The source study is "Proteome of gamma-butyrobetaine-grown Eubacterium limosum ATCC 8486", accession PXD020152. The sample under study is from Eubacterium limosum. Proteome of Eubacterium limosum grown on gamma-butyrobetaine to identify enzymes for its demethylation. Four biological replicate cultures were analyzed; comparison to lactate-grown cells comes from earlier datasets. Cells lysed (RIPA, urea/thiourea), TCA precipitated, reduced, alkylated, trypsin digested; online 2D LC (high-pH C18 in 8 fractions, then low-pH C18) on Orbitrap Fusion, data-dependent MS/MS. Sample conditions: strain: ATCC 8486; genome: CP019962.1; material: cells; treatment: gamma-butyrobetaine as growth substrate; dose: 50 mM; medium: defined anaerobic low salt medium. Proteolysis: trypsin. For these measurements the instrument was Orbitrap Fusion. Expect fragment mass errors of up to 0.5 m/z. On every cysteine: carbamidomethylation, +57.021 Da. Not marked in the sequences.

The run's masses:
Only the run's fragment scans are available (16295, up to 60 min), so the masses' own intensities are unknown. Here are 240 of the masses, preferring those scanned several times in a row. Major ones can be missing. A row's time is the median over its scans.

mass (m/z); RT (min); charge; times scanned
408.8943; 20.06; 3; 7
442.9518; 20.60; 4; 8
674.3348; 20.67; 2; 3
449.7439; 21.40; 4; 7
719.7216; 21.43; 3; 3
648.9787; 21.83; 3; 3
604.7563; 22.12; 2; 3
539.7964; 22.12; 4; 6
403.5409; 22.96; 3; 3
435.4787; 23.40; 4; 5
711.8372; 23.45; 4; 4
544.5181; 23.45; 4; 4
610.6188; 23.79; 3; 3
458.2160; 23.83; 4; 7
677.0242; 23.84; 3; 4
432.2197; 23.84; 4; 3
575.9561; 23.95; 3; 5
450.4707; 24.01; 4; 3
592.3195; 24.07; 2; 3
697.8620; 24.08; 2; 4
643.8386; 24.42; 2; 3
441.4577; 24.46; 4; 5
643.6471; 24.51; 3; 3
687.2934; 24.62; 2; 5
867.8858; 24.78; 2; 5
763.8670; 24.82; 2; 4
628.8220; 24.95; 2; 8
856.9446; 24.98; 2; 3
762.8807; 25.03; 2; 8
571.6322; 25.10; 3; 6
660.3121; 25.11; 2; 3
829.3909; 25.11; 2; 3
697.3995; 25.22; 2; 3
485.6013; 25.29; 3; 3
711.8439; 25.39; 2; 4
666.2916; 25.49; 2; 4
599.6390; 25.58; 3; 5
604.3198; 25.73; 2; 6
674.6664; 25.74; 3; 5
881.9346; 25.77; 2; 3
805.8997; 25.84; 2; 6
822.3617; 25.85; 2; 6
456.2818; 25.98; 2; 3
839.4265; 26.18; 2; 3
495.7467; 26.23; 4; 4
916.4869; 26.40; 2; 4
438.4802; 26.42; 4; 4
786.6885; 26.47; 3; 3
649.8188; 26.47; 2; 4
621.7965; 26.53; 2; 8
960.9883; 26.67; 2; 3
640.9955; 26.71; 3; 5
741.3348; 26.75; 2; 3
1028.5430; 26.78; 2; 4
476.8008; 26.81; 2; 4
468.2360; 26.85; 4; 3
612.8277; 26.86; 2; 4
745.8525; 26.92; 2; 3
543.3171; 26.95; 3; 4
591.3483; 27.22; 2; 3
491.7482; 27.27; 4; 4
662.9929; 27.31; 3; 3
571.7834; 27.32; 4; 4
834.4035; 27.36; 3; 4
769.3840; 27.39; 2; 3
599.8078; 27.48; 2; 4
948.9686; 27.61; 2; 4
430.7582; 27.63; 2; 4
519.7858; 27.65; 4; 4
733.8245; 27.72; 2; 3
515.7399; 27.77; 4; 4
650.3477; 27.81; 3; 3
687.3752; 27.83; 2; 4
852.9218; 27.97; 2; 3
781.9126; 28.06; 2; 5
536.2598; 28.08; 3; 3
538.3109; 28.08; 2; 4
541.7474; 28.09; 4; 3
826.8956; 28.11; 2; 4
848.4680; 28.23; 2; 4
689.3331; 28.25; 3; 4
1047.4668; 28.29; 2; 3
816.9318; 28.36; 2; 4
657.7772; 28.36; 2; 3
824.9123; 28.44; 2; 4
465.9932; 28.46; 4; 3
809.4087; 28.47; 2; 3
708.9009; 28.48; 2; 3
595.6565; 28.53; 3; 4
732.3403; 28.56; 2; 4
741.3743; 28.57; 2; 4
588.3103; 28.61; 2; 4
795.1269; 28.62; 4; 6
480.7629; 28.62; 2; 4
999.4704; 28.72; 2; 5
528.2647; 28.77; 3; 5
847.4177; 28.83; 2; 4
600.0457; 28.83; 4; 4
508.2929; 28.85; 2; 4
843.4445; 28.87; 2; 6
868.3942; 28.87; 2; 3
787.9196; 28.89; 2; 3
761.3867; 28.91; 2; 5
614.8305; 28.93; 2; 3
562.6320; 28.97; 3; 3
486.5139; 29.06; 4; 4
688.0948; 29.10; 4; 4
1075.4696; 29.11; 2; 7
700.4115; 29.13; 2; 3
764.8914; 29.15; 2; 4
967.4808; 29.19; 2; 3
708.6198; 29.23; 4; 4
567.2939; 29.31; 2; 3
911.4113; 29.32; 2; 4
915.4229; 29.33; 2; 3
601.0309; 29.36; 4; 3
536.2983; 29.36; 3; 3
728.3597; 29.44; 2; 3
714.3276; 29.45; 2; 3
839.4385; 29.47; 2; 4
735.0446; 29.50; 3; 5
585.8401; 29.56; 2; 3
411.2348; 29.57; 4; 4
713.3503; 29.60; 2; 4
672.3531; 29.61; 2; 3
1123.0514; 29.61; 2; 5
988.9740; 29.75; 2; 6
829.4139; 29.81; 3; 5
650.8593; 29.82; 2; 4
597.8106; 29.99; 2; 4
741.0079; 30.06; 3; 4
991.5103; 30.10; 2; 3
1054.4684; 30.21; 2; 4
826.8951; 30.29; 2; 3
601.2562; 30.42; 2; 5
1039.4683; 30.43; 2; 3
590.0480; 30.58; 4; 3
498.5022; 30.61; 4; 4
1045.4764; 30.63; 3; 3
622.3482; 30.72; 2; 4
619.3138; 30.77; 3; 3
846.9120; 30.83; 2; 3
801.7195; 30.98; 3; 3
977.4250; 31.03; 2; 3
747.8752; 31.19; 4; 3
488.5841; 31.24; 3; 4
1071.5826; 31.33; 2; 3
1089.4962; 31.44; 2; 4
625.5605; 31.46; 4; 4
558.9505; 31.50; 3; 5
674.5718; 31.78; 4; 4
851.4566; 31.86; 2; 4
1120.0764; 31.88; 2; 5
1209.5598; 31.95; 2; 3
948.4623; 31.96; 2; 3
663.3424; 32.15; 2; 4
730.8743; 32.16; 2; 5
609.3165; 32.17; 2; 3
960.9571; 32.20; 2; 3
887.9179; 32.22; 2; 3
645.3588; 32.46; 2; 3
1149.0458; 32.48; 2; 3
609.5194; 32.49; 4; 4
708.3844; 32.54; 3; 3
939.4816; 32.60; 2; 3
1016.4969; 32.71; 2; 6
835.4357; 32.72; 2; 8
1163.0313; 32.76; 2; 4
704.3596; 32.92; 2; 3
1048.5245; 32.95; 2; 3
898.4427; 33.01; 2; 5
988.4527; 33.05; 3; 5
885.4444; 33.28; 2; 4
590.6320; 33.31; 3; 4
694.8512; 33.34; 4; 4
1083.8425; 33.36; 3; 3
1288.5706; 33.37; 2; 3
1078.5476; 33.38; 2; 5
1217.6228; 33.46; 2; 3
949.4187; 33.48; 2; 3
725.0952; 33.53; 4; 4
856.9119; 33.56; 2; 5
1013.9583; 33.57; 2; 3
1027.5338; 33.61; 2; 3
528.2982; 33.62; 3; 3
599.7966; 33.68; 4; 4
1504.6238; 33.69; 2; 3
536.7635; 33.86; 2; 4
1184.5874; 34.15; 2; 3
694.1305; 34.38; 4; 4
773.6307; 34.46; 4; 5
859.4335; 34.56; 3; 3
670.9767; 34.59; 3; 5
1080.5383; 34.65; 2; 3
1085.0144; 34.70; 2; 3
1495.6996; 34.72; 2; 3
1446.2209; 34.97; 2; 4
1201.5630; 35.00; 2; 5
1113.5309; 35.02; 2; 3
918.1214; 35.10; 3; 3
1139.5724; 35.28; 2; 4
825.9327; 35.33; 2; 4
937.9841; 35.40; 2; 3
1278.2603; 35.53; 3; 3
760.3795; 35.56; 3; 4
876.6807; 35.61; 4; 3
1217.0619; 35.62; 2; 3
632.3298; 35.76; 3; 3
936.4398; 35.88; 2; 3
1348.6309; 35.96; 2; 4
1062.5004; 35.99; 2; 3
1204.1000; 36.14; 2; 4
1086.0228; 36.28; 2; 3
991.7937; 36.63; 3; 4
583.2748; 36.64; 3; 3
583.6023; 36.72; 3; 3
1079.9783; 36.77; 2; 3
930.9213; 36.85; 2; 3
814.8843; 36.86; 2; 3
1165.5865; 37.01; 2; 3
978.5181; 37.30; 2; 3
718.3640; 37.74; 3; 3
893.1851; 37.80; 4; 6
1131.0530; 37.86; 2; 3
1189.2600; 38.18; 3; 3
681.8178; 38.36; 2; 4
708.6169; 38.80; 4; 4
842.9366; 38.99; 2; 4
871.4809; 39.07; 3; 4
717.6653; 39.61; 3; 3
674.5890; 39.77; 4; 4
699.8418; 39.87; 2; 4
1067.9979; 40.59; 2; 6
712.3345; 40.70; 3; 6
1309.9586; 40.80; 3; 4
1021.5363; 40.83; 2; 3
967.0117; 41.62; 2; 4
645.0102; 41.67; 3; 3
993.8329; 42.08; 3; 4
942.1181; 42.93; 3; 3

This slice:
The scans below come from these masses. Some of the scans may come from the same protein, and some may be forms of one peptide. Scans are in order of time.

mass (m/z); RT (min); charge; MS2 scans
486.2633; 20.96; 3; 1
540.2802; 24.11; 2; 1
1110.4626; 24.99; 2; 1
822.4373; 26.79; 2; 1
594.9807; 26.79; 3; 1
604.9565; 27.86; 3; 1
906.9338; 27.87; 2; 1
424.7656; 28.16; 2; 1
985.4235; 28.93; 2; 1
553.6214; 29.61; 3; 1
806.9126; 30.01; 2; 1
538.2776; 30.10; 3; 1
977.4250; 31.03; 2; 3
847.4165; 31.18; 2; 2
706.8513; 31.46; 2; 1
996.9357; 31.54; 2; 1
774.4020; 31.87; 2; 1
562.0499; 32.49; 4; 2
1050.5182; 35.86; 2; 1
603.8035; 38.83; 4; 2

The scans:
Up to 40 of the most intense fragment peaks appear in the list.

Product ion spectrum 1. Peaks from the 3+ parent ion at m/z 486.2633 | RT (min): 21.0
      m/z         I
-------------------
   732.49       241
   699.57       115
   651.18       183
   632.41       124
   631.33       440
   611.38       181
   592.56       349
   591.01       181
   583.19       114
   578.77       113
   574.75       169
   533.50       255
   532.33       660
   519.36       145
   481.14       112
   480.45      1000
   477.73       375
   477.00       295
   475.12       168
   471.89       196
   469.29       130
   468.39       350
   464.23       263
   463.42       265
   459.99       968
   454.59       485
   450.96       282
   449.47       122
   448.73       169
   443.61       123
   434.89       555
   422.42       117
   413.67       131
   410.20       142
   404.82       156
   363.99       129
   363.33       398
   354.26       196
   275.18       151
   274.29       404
Possible sequences:
- RPIDKDTVEEVR 90%
Protein: Nucleic acid-binding protein (B2M23_19045, A0A0U3G7Z9)
Assigned peaks: 480.45 -> p-H2O+++, 532.33 -> y(4), 631.33 -> y(5), 274.29 -> y(2), 363.33 -> b(6)++, 592.56 -> b(10)++, 463.42 -> b(8)++, 533.50 -> y(4) 13C, 732.49 -> y(6), 651.18 -> y(11)++, 632.41 -> y(5) 13C

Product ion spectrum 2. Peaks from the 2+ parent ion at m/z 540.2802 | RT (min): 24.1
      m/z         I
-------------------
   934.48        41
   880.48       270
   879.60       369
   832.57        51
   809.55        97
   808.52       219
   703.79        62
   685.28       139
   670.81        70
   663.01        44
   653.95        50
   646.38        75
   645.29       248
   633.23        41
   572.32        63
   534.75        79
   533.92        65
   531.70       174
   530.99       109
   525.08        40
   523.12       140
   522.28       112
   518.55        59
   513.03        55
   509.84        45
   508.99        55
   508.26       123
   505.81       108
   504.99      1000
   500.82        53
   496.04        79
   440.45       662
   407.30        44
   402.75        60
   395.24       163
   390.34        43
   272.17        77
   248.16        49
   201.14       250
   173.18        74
Possible sequences:
- AEAYHIFTK 99%
Protein: CRISPR-associated protein (B2M23_03890, A0AAC9QSA5)
Assigned peaks: 504.99 -> y(8)++, 440.45 -> y(7)++, 879.60 -> y(7), 201.14 -> b(2), 645.29 -> y(5), 808.52 -> y(6), 395.24 -> y(3), 685.28 -> b(6), 508.26 -> y(4), 809.55 -> y(6) 13C, 272.17 -> b(3), 646.38 -> y(5) 13C, 173.18 -> a(2), 572.32 -> b(5), 832.57 -> b(7), 248.16 -> y(2), 407.30 -> a(4)

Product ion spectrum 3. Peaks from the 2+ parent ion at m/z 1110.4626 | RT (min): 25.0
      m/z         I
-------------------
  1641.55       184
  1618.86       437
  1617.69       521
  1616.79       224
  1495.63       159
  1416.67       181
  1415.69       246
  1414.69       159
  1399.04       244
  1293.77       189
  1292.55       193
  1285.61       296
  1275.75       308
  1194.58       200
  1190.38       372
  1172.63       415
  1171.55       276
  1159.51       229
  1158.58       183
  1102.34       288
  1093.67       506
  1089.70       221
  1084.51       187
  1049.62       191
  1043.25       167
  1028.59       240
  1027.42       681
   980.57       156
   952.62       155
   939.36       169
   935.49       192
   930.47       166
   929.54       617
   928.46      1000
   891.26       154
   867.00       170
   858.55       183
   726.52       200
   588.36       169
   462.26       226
Possible sequences:
- ITEMESDENGSVSDYTEEGK 90%
Protein: HD domain-containing protein (PTZ04_19400, A0ABT5UTZ4)
Assigned peaks: 928.46 -> y(8), 1027.42 -> y(9), 929.54 -> y(8) 13C, 1285.61 -> y(12), 1171.55 -> y(11), 1028.59 -> y(9) 13C, 462.26 -> y(4), 1616.79 -> y(15), 726.52 -> y(6), 1292.55 -> b(12), 935.49 -> b(8), 1049.62 -> b(9), 1414.69 -> y(13)

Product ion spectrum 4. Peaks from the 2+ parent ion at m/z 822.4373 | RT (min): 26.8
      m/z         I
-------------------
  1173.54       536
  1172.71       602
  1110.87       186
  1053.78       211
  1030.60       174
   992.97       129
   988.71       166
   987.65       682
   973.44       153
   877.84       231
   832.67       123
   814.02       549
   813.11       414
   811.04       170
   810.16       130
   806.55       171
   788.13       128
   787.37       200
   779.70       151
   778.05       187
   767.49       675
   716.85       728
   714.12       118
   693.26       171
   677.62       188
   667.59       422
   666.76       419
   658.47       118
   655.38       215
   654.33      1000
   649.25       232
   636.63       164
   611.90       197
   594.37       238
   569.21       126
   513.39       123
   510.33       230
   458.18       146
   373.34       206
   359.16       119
Possible sequences:
- VLVCGGAGYIGSHVVR 99%
Protein: UDP-glucose 4-epimerase (B2M23_17040, A0AAC9W3X6)
Assigned peaks: 654.33 -> y(6), 716.85 -> y(14)++, 987.65 -> y(9), 767.49 -> y(7), 1172.71 -> y(12), 1173.54 -> y(12) 13C, 666.76 -> y(13)++, 813.11 -> p-H2O++, 510.33 -> y(4), 655.38 -> y(6) 13C, 373.34 -> y(3), 988.71 -> y(9) 13C, 636.63 -> b(13)++

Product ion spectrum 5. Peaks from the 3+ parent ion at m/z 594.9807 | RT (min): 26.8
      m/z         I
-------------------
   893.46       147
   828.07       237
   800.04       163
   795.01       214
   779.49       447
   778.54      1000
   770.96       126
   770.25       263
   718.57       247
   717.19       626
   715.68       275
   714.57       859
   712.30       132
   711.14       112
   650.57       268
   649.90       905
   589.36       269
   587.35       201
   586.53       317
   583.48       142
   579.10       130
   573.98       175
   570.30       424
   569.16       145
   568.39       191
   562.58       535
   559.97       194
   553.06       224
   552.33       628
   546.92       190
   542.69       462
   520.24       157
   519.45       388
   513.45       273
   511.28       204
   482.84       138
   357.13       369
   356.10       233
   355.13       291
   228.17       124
Possible sequences:
- GAVQEYNGHLQLIANR 99%
Protein: HD domain-containing protein (PTZ04_19400, A0ABT5UTZ4)
Assigned peaks: 778.54 -> y(13)++, 649.90 -> y(11)++, 714.57 -> y(6), 519.45 -> y(13)+++, 586.53 -> y(5), 715.68 -> y(6) 13C, 589.36 -> p-H2O+++, 828.07 -> y(14)++, 511.28 -> y(9)++, 568.39 -> y(10)++ or y(5)-H2O, 482.84 -> y(8)++, 228.17 -> b(3)

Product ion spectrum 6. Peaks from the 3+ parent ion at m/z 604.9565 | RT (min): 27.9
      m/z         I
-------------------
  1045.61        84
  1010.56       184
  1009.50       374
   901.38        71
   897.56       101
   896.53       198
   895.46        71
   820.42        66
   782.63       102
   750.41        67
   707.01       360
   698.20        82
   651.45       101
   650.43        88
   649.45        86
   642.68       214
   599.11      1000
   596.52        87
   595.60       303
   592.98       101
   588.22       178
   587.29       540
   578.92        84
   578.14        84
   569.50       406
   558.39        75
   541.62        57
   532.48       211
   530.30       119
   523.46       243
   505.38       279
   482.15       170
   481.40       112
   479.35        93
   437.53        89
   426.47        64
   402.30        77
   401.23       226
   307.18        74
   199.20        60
Possible sequences:
- HFIFSSTAATYGEPER 90%
Protein: UDP-glucose 4-epimerase (B2M23_17040, A0AAC9W3X6)
Assigned peaks: 599.11 -> p-H2O+++, 587.29 -> y(5), 707.01 -> b(13)++, 523.46 -> b(10)-H2O++, 401.23 -> y(3), 642.68 -> b(12)++, 532.48 -> b(10)++, 588.22 -> y(5) 13C, 482.15 -> b(9)++, 530.30 -> y(4), 1045.61 -> b(10)-H2O, 402.30 -> y(3) 13C, 750.41 -> y(6), 820.42 -> b(7), 426.47 -> y(7)++

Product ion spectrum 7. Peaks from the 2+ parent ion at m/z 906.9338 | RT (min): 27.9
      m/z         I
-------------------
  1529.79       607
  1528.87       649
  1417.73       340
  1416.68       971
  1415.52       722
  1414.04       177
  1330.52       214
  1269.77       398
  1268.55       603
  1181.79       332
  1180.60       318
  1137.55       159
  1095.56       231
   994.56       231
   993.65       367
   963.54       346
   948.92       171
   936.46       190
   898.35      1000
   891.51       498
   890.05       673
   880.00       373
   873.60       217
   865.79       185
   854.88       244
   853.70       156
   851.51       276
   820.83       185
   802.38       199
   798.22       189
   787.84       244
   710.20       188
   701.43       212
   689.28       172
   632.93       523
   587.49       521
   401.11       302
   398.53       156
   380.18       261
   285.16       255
Possible sequences:
- HFIFSSTAATYGEPER 99%
Protein: UDP-glucose 4-epimerase (B2M23_17040, A0AAC9W3X6)
Assigned peaks: 898.35 -> p-H2O++, 1415.52 -> y(13), 1528.87 -> y(14), 1529.79 -> y(14) 13C, 1268.55 -> y(12), 587.49 -> y(5), 891.51 -> b(8), 993.65 -> y(9), 1181.79 -> y(11), 401.11 -> y(3), 851.51 -> y(7), 380.18 -> b(3)-H2O, 285.16 -> b(2), 994.56 -> y(9) 13C, 873.60 -> b(8)-H2O, 701.43 -> b(6)-H2O, 802.38 -> b(7)-H2O, 398.53 -> b(3)

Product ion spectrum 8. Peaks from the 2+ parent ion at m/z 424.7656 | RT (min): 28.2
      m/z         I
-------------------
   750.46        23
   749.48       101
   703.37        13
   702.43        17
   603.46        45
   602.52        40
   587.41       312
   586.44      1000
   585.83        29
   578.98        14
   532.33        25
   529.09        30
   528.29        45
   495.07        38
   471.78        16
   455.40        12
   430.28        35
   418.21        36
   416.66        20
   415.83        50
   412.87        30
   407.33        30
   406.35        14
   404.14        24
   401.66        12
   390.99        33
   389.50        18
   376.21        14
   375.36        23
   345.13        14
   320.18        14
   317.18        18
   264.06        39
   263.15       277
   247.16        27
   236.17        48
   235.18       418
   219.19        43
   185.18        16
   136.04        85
Possible sequences:
- VYGVLGIK 99%
Protein: CRISPR-associated protein (B2M23_03890, A0AAC9QSA5)
Assigned peaks: 586.44 -> y(6), 235.18 -> a(2), 587.41 -> y(6) 13C, 263.15 -> b(2), 749.48 -> y(7), 136.04 -> immonium Y, 415.83 -> p-H2O++, 430.28 -> y(4), 532.33 -> b(5), 375.36 -> y(7)++, 750.46 -> y(7) 13C, 702.43 -> b(7), 320.18 -> b(3)

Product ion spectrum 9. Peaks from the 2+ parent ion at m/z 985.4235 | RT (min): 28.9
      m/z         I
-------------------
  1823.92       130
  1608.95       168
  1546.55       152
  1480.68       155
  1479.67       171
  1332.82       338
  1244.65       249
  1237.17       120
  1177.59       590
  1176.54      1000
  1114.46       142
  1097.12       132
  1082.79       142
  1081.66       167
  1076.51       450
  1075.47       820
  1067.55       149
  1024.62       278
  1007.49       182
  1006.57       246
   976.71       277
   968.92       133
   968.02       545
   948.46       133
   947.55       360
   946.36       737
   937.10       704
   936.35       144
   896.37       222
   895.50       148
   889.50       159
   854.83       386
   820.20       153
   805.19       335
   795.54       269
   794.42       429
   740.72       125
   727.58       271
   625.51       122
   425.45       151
Possible sequences:
- DFVEM(ox)GVTEGYTEADYK 99%
Protein: CRISPR-associated protein (B2M23_03890, A0AAC9QSA5)
Assigned peaks: 1176.54 -> y(10), 1075.47 -> y(9), 946.36 -> y(8), 1177.59 -> y(10) 13C, 1076.51 -> y(9) 13C, 794.42 -> b(7), 854.83 -> y(15)++, 947.55 -> y(8) 13C, 1332.82 -> y(12), 805.19 -> y(14)++, 1024.62 -> b(9), 976.71 -> p-H2O++, 795.54 -> b(7) 13C, 1244.65 -> b(11), 1006.57 -> b(9)-H2O, 1007.49 -> b(9)-H2O 13C, 1479.67 -> y(13), 1608.95 -> y(14), 1081.66 -> b(10), 889.50 -> y(7), 1480.68 -> y(13) 13C, 425.45 -> y(3), 895.50 -> b(8), 1082.79 -> b(10) 13C, 1823.92 -> b(16), 740.72 -> y(13)++, 625.51 -> y(5)

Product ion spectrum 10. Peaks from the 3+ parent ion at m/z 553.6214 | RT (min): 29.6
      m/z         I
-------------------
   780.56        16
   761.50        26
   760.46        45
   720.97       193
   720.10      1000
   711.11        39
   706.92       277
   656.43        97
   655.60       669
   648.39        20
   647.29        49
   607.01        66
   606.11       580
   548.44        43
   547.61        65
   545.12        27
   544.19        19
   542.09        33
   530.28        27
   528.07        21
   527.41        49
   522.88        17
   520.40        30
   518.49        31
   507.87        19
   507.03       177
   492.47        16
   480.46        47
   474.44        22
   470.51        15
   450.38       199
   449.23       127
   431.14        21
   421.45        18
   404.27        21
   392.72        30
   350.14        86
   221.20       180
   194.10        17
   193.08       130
Possible sequences:
- GYEVVVLDNLSTGHR 99%
Protein: UDP-glucose 4-epimerase (B2M23_17040, A0AAC9W3X6)
Assigned peaks: 720.10 -> y(13)++, 655.60 -> y(12)++, 606.11 -> y(11)++, 450.38 -> y(8)++, 221.20 -> b(2), 507.03 -> y(9)++, 193.08 -> a(2), 449.23 -> b(4), 350.14 -> b(3), 647.29 -> b(6), 760.46 -> b(7), 392.72 -> y(7)++, 530.28 -> b(5)-H2O, 761.50 -> b(7) 13C, 431.14 -> b(4)-H2O, 648.39 -> b(6) 13C

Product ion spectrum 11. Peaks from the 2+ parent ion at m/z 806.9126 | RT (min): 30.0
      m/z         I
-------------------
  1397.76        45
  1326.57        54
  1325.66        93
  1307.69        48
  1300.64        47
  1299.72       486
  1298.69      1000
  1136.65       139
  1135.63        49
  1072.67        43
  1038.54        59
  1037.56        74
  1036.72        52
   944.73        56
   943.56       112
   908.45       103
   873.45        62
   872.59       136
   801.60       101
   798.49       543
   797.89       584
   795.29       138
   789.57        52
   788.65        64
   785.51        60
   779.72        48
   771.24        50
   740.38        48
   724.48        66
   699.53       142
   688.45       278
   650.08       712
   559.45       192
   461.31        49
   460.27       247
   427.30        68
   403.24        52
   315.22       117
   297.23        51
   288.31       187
Possible sequences:
- QSVPEEAALEVGDIR 99%
Protein: UDP-glucose 4-epimerase (B2M23_17040, A0AAC9W3X6)
Assigned peaks: 1298.69 -> y(12), 650.08 -> y(12)++, 797.89 -> p-H2O++, 1299.72 -> y(12) 13C, 688.45 -> y(6), 460.27 -> y(4), 559.45 -> y(5), 288.31 -> y(2), 699.53 -> y(13)++, 1136.65 -> b(11)-NH3, 795.29 -> b(8)-NH3, 872.59 -> y(8), 315.22 -> b(3), 943.56 -> y(9), 908.45 -> b(9)-NH3, 801.60 -> y(7), 1325.66 -> b(13), 1037.56 -> b(10)-NH3, 724.48 -> b(7)-NH3, 873.45 -> y(8) 13C, 1038.54 -> b(10)-NH3 13C, 944.73 -> y(9) 13C, 1326.57 -> b(13) 13C, 403.24 -> y(3), 297.23 -> b(3)-H2O, 461.31 -> y(4) 13C, 1135.63 -> b(11)-H2O, 1307.69 -> b(13)-H2O, 1397.76 -> y(13), 1072.67 -> y(10)

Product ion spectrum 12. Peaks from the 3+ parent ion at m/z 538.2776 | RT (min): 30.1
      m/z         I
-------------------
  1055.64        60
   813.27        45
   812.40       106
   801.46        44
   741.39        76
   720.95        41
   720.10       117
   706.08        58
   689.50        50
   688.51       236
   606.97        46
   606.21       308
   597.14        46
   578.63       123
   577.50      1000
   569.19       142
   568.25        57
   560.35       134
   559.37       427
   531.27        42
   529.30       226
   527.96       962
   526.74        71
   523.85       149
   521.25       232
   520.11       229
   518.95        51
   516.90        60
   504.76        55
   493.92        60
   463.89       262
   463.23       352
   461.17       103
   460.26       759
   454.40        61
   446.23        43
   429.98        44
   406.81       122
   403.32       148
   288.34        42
Same neutral mass as scan 11, at another charge and at about the same time. Recurring here: scan 11's y(2), y(3), y(4), y(5), y(6) and y(7).
Possible sequences:
- QSVPEEAALEVGDIR 99%
Protein: UDP-glucose 4-epimerase (B2M23_17040, A0AAC9W3X6)
Assigned peaks: 577.50 -> b(11)++, 527.96 -> b(10)++, 460.26 -> y(4), 559.37 -> y(5), 463.23 -> b(9)++, 606.21 -> b(12)++, 688.51 -> y(6), 403.32 -> y(3), 560.35 -> y(5) 13C, 406.81 -> b(8)++, 720.10 -> b(14)++, 812.40 -> b(8), 461.17 -> y(4) 13C, 741.39 -> b(7), 454.40 -> b(9)-H2O++, 1055.64 -> y(10)-NH3, 568.25 -> b(11)-H2O++, 518.95 -> b(10)-H2O++, 689.50 -> y(6) 13C, 813.27 -> b(8) 13C, 801.46 -> y(7), 288.34 -> y(2)

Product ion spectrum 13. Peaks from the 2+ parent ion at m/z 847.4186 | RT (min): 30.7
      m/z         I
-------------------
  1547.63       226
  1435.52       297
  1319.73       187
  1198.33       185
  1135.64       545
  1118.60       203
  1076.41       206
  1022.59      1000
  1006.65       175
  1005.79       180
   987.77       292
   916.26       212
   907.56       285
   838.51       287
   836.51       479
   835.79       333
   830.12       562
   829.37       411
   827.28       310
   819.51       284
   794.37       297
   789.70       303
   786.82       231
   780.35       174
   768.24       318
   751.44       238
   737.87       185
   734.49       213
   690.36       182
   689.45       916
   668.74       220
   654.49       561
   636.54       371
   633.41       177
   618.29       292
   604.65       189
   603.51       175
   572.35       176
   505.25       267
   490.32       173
Possible sequences:
- EINTTIDAFANEDIK 99%
Protein: HD domain-containing protein (PTZ04_19400, A0ABT5UTZ4)
Assigned peaks: 1022.59 -> y(9), 689.45 -> y(6), 654.49 -> b(6)-H2O, 1135.64 -> y(10), 836.51 -> y(7), 618.29 -> y(5), 838.51 -> p-H2O++, 907.56 -> y(8), 819.51 -> y(7)-NH3, 1118.60 -> y(10)-NH3, 1319.73 -> b(12), 690.36 -> y(6) 13C

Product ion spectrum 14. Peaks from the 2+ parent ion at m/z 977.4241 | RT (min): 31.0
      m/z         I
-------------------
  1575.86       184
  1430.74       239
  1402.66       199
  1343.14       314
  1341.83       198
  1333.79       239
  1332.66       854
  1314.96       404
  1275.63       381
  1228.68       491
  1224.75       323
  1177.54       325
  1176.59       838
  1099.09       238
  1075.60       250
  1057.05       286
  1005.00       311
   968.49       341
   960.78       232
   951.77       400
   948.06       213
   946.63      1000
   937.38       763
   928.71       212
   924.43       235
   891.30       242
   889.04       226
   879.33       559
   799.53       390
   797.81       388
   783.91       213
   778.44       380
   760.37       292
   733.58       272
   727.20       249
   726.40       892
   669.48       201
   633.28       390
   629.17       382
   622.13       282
Against scan 9, this peptide measures about 16.00 Da lighter. Recurring here: that scan's y(8), y(9), y(10) and y(12). Shifted by that mass: that scan's b(7) to 778.44, b(8) to 879.33, b(11) to 1228.68.
Possible sequences:
- DFVEMGVTEGYTEADYK 90%
Protein: CRISPR-associated protein (B2M23_03890, A0AAC9QSA5)
Assigned peaks: 946.63 -> y(8), 726.40 -> y(6), 1332.66 -> y(12), 1176.59 -> y(10), 879.33 -> b(8), 1228.68 -> b(11), 1275.63 -> y(11), 778.44 -> b(7), 968.49 -> p-H2O++, 1177.54 -> y(10) 13C, 760.37 -> b(7)-H2O, 1075.60 -> y(9), 727.20 -> y(6) 13C, 1333.79 -> y(12) 13C

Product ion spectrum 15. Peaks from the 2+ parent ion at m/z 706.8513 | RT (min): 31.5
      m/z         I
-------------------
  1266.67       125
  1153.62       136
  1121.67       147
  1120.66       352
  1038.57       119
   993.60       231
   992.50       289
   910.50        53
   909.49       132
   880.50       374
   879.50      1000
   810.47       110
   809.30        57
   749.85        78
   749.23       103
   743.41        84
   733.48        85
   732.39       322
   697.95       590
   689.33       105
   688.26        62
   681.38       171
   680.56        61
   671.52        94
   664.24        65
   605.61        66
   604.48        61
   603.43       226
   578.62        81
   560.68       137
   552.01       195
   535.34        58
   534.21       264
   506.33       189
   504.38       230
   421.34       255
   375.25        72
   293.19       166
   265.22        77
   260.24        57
Possible sequences:
- YEQIFEVEDLK 99%
Protein: CRISPR-associated protein (B2M23_03890, A0AAC9QSA5)
Assigned peaks: 879.50 -> y(7), 697.95 -> p-H2O++, 880.50 -> y(7) 13C, 1120.66 -> y(9), 732.39 -> y(6), 992.50 -> y(8), 534.21 -> b(4), 421.34 -> b(3), 993.60 -> y(8) 13C, 504.38 -> y(4), 603.43 -> y(5), 552.01 -> y(9)-H2O++, 506.33 -> a(4), 681.38 -> b(5), 293.19 -> b(2), 1121.67 -> y(9) 13C, 1153.62 -> b(9), 909.49 -> b(7), 1266.67 -> b(10), 1038.57 -> b(8), 810.47 -> b(6), 733.48 -> y(6) 13C, 265.22 -> a(2), 375.25 -> y(3), 664.24 -> b(5)-NH3, 604.48 -> y(5) 13C, 535.34 -> b(4) 13C, 260.24 -> y(2), 910.50 -> b(7) 13C

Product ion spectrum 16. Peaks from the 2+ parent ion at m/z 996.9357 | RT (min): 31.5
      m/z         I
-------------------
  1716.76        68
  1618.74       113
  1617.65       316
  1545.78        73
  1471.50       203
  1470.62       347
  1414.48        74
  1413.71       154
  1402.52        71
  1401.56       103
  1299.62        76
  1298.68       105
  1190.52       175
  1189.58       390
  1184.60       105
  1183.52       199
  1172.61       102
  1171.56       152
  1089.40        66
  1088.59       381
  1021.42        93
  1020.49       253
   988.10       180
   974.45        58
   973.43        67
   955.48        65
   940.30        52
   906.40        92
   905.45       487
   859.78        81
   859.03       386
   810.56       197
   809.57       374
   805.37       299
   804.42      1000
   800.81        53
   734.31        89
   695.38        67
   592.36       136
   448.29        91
Possible sequences:
- IYVFGDDYDTPDGSCIR 99%
Protein: UDP-glucose 4-epimerase (B2M23_17040, A0AAC9W3X6)
Assigned peaks: 804.42 -> y(7), 905.45 -> y(8), 1189.58 -> b(10), 859.03 -> y(15)++, 1088.59 -> b(9), 809.57 -> y(14)++, 1470.62 -> y(13), 1617.65 -> y(14), 805.37 -> y(7) 13C, 1020.49 -> y(9), 1471.50 -> y(13) 13C, 1183.52 -> y(10), 988.10 -> p-H2O++, 1190.52 -> b(10) 13C, 1413.71 -> y(12), 1171.56 -> b(10)-H2O, 592.36 -> y(5), 1618.74 -> y(14) 13C, 1184.60 -> y(10) 13C, 1298.68 -> y(11), 1401.56 -> b(12), 1172.61 -> b(10)-H2O 13C, 1021.42 -> y(9) 13C, 906.40 -> y(8) 13C, 448.29 -> y(3), 1299.62 -> y(11) 13C, 1545.78 -> b(14), 1402.52 -> b(12) 13C, 1716.76 -> y(15), 973.43 -> b(8), 695.38 -> b(6), 1089.40 -> b(9) 13C, 955.48 -> b(8)-H2O, 940.30 -> y(16)++

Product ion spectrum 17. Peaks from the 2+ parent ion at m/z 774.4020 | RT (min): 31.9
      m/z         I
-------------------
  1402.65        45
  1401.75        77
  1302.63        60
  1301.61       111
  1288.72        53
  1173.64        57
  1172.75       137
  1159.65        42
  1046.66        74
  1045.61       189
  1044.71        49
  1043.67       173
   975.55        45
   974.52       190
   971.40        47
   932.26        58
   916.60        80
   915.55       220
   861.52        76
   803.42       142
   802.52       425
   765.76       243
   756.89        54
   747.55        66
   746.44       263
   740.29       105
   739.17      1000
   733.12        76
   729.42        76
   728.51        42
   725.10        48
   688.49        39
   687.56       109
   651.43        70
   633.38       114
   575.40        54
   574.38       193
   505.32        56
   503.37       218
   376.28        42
Possible sequences:
- VFEEQIDLANELK 99%
Protein: Hydrolase TatD (B2M23_03875, A0AAC9QS41)
Assigned peaks: 802.52 -> y(7), 746.44 -> b(6), 765.76 -> p-H2O++, 915.55 -> y(8), 503.37 -> y(4), 574.38 -> y(5), 974.52 -> b(8), 1045.61 -> b(9), 1043.67 -> y(9), 803.42 -> y(7) 13C, 1172.75 -> y(10), 633.38 -> b(5), 1301.61 -> y(11), 687.56 -> y(6), 916.60 -> y(8) 13C, 1401.75 -> b(12), 729.42 -> b(6)-NH3, 861.52 -> b(7), 1046.66 -> b(9) 13C, 651.43 -> y(11)++, 747.55 -> b(6) 13C, 1302.63 -> y(11) 13C, 1173.64 -> y(10) 13C, 505.32 -> b(4), 575.40 -> y(5) 13C, 1288.72 -> b(11), 1044.71 -> y(9) 13C, 725.10 -> y(12)++, 975.55 -> b(8) 13C, 1402.65 -> b(12) 13C, 728.51 -> b(6)-H2O, 376.28 -> b(3), 1159.65 -> b(10), 688.49 -> y(6) 13C

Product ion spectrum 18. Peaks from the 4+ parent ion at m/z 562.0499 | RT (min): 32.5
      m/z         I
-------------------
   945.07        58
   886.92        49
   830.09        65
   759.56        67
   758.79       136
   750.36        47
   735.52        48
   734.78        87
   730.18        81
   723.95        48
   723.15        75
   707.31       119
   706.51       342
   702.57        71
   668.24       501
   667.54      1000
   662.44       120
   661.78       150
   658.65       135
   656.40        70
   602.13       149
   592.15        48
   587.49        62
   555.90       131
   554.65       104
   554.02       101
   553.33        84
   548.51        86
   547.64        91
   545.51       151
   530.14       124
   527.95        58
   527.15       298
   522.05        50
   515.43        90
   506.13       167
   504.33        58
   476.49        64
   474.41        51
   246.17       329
Possible sequences:
- KPMFPEAELLHHIDIIDAR 99%
Protein: HD domain-containing protein (PTZ04_19400, A0ABT5UTZ4)
Assigned peaks: 667.54 -> b(17)+++, 668.24 -> y(17)-H2O+++, 706.51 -> y(18)+++, 246.17 -> y(2), 506.13 -> y(13)+++, 545.51 -> y(9)++, 602.13 -> y(10)++, 758.79 -> y(13)++, 658.65 -> y(11)++, 554.02 -> b(14)+++, 515.43 -> b(13)+++, 730.18 -> b(6), 723.15 -> y(12)++, 830.09 -> b(14)++, 587.49 -> y(5), 504.33 -> b(4), 945.07 -> y(16)++, 474.41 -> y(4)

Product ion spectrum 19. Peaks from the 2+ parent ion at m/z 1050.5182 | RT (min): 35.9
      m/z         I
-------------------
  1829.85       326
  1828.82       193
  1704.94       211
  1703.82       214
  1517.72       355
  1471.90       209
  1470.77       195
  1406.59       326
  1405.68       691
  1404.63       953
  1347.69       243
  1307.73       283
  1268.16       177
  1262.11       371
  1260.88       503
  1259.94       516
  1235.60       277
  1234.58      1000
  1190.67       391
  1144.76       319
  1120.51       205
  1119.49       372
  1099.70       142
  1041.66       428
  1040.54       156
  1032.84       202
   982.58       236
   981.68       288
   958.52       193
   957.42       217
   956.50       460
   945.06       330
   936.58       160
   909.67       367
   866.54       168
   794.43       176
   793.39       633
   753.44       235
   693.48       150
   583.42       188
Possible sequences:
- VLAIGEIGLDYYYDDGAPR 99%
Protein: Hydrolase TatD (B2M23_03875, A0AAC9QS41)
Assigned peaks: 1234.58 -> y(10), 1404.63 -> y(12), 1405.68 -> y(12) 13C, 793.39 -> y(7), 956.50 -> y(8), 1041.66 -> p-H2O++, 1119.49 -> y(9), 1517.72 -> y(13), 1144.76 -> b(11), 981.68 -> b(10), 1307.73 -> b(12), 1235.60 -> y(10) 13C, 1347.69 -> y(11), 753.44 -> b(8), 957.42 -> y(8) 13C, 1703.82 -> y(15), 1704.94 -> y(15) 13C, 1471.90 -> b(13) 13C, 1120.51 -> y(9) 13C, 1470.77 -> b(13), 1828.82 -> b(17), 583.42 -> b(6), 794.43 -> y(7) 13C, 866.54 -> b(9)

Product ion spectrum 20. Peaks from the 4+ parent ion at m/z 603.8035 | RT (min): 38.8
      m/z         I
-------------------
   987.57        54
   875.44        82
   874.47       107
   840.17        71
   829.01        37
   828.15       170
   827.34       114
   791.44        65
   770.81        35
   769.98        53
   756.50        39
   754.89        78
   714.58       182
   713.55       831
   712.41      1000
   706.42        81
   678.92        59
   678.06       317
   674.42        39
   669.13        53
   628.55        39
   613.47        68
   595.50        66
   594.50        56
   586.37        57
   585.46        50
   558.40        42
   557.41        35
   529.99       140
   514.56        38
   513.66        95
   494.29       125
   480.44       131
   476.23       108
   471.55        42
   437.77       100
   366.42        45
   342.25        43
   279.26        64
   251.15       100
Possible sequences:
- DYIHVMDIAEAHILGMEDLVK 99%
Protein: UDP-glucose 4-epimerase (B2M23_17040, A0AAC9W3X6)
Assigned peaks: 712.41 -> y(19)+++, 678.06 -> y(12)++, 529.99 -> b(9)++, 494.29 -> b(8)++, 827.34 -> y(15)++, 476.23 -> y(13)+++, 874.47 -> b(7), 251.15 -> a(2), 437.77 -> b(7)++, 513.66 -> y(14)+++, 754.89 -> b(13)++, 840.17 -> b(15)++, 613.47 -> y(11)++, 791.44 -> y(7), 279.26 -> b(2), 586.37 -> y(5)-NH3, 594.50 -> b(10)++, 987.57 -> b(8), 769.98 -> y(14)++, 342.25 -> y(3)-NH3, 628.55 -> b(5)

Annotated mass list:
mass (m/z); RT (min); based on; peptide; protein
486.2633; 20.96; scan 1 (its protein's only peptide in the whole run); RPIDKDTVEEVR; Nucleic acid-binding protein (A0A0U3G7Z9) (rests on one peptide)
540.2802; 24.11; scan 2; AEAYHIFTK; CRISPR-associated protein (A0AAC9QSA5)
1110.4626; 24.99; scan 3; ITEMESDENGSVSDYTEEGK; HD domain-containing protein (A0ABT5UTZ4)
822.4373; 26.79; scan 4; VLVCGGAGYIGSHVVR; UDP-glucose 4-epimerase (A0AAC9W3X6)
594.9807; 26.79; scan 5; GAVQEYNGHLQLIANR; HD domain-containing protein (A0ABT5UTZ4)
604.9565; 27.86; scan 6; HFIFSSTAATYGEPER; UDP-glucose 4-epimerase (A0AAC9W3X6)
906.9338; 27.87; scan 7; HFIFSSTAATYGEPER; UDP-glucose 4-epimerase (A0AAC9W3X6)
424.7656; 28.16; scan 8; VYGVLGIK; CRISPR-associated protein (A0AAC9QSA5)
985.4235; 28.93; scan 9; DFVEM(ox)GVTEGYTEADYK; CRISPR-associated protein (A0AAC9QSA5)
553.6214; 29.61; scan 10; GYEVVVLDNLSTGHR; UDP-glucose 4-epimerase (A0AAC9W3X6)
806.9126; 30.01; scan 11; QSVPEEAALEVGDIR; UDP-glucose 4-epimerase (A0AAC9W3X6)
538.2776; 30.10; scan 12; QSVPEEAALEVGDIR; UDP-glucose 4-epimerase (A0AAC9W3X6)
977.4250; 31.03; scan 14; DFVEMGVTEGYTEADYK; CRISPR-associated protein (A0AAC9QSA5)
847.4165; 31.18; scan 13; EINTTIDAFANEDIK; HD domain-containing protein (A0ABT5UTZ4)
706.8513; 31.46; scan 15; YEQIFEVEDLK; CRISPR-associated protein (A0AAC9QSA5)
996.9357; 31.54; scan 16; IYVFGDDYDTPDGSCIR; UDP-glucose 4-epimerase (A0AAC9W3X6)
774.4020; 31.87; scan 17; VFEEQIDLANELK; Hydrolase TatD (A0AAC9QS41)
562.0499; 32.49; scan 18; KPMFPEAELLHHIDIIDAR; HD domain-containing protein (A0ABT5UTZ4)
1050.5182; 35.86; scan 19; VLAIGEIGLDYYYDDGAPR; Hydrolase TatD (A0AAC9QS41)
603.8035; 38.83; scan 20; DYIHVMDIAEAHILGMEDLVK; UDP-glucose 4-epimerase (A0AAC9W3X6)

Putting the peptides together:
- Scans 2, 8, 9, 14 and 15: 4 peptides of CRISPR-associated protein (B2M23_03890, A0AAC9QSA5). These scans cover residues 5-12, 83-93, 191-207 and 300-308 of its 311 residues.
- Scans 3, 5, 13 and 18: 4 peptides of HD domain-containing protein (PTZ04_19400, A0ABT5UTZ4). These scans cover residues 70-85, 114-128, 197-216 and 263-281 of its 314 residues.
- Scans 4, 6, 7, 10, 11, 12, 16 and 20: 6 peptides of UDP-glucose 4-epimerase (B2M23_17040, A0AAC9W3X6). These scans cover residues 3-18, 24-53, 111-126 and 205-242 of its 330 residues.
- Scans 17 and 19: 2 peptides of Hydrolase TatD (B2M23_03875, A0AAC9QS41). These scans cover residues 88-106 and 112-124 of its 256 residues.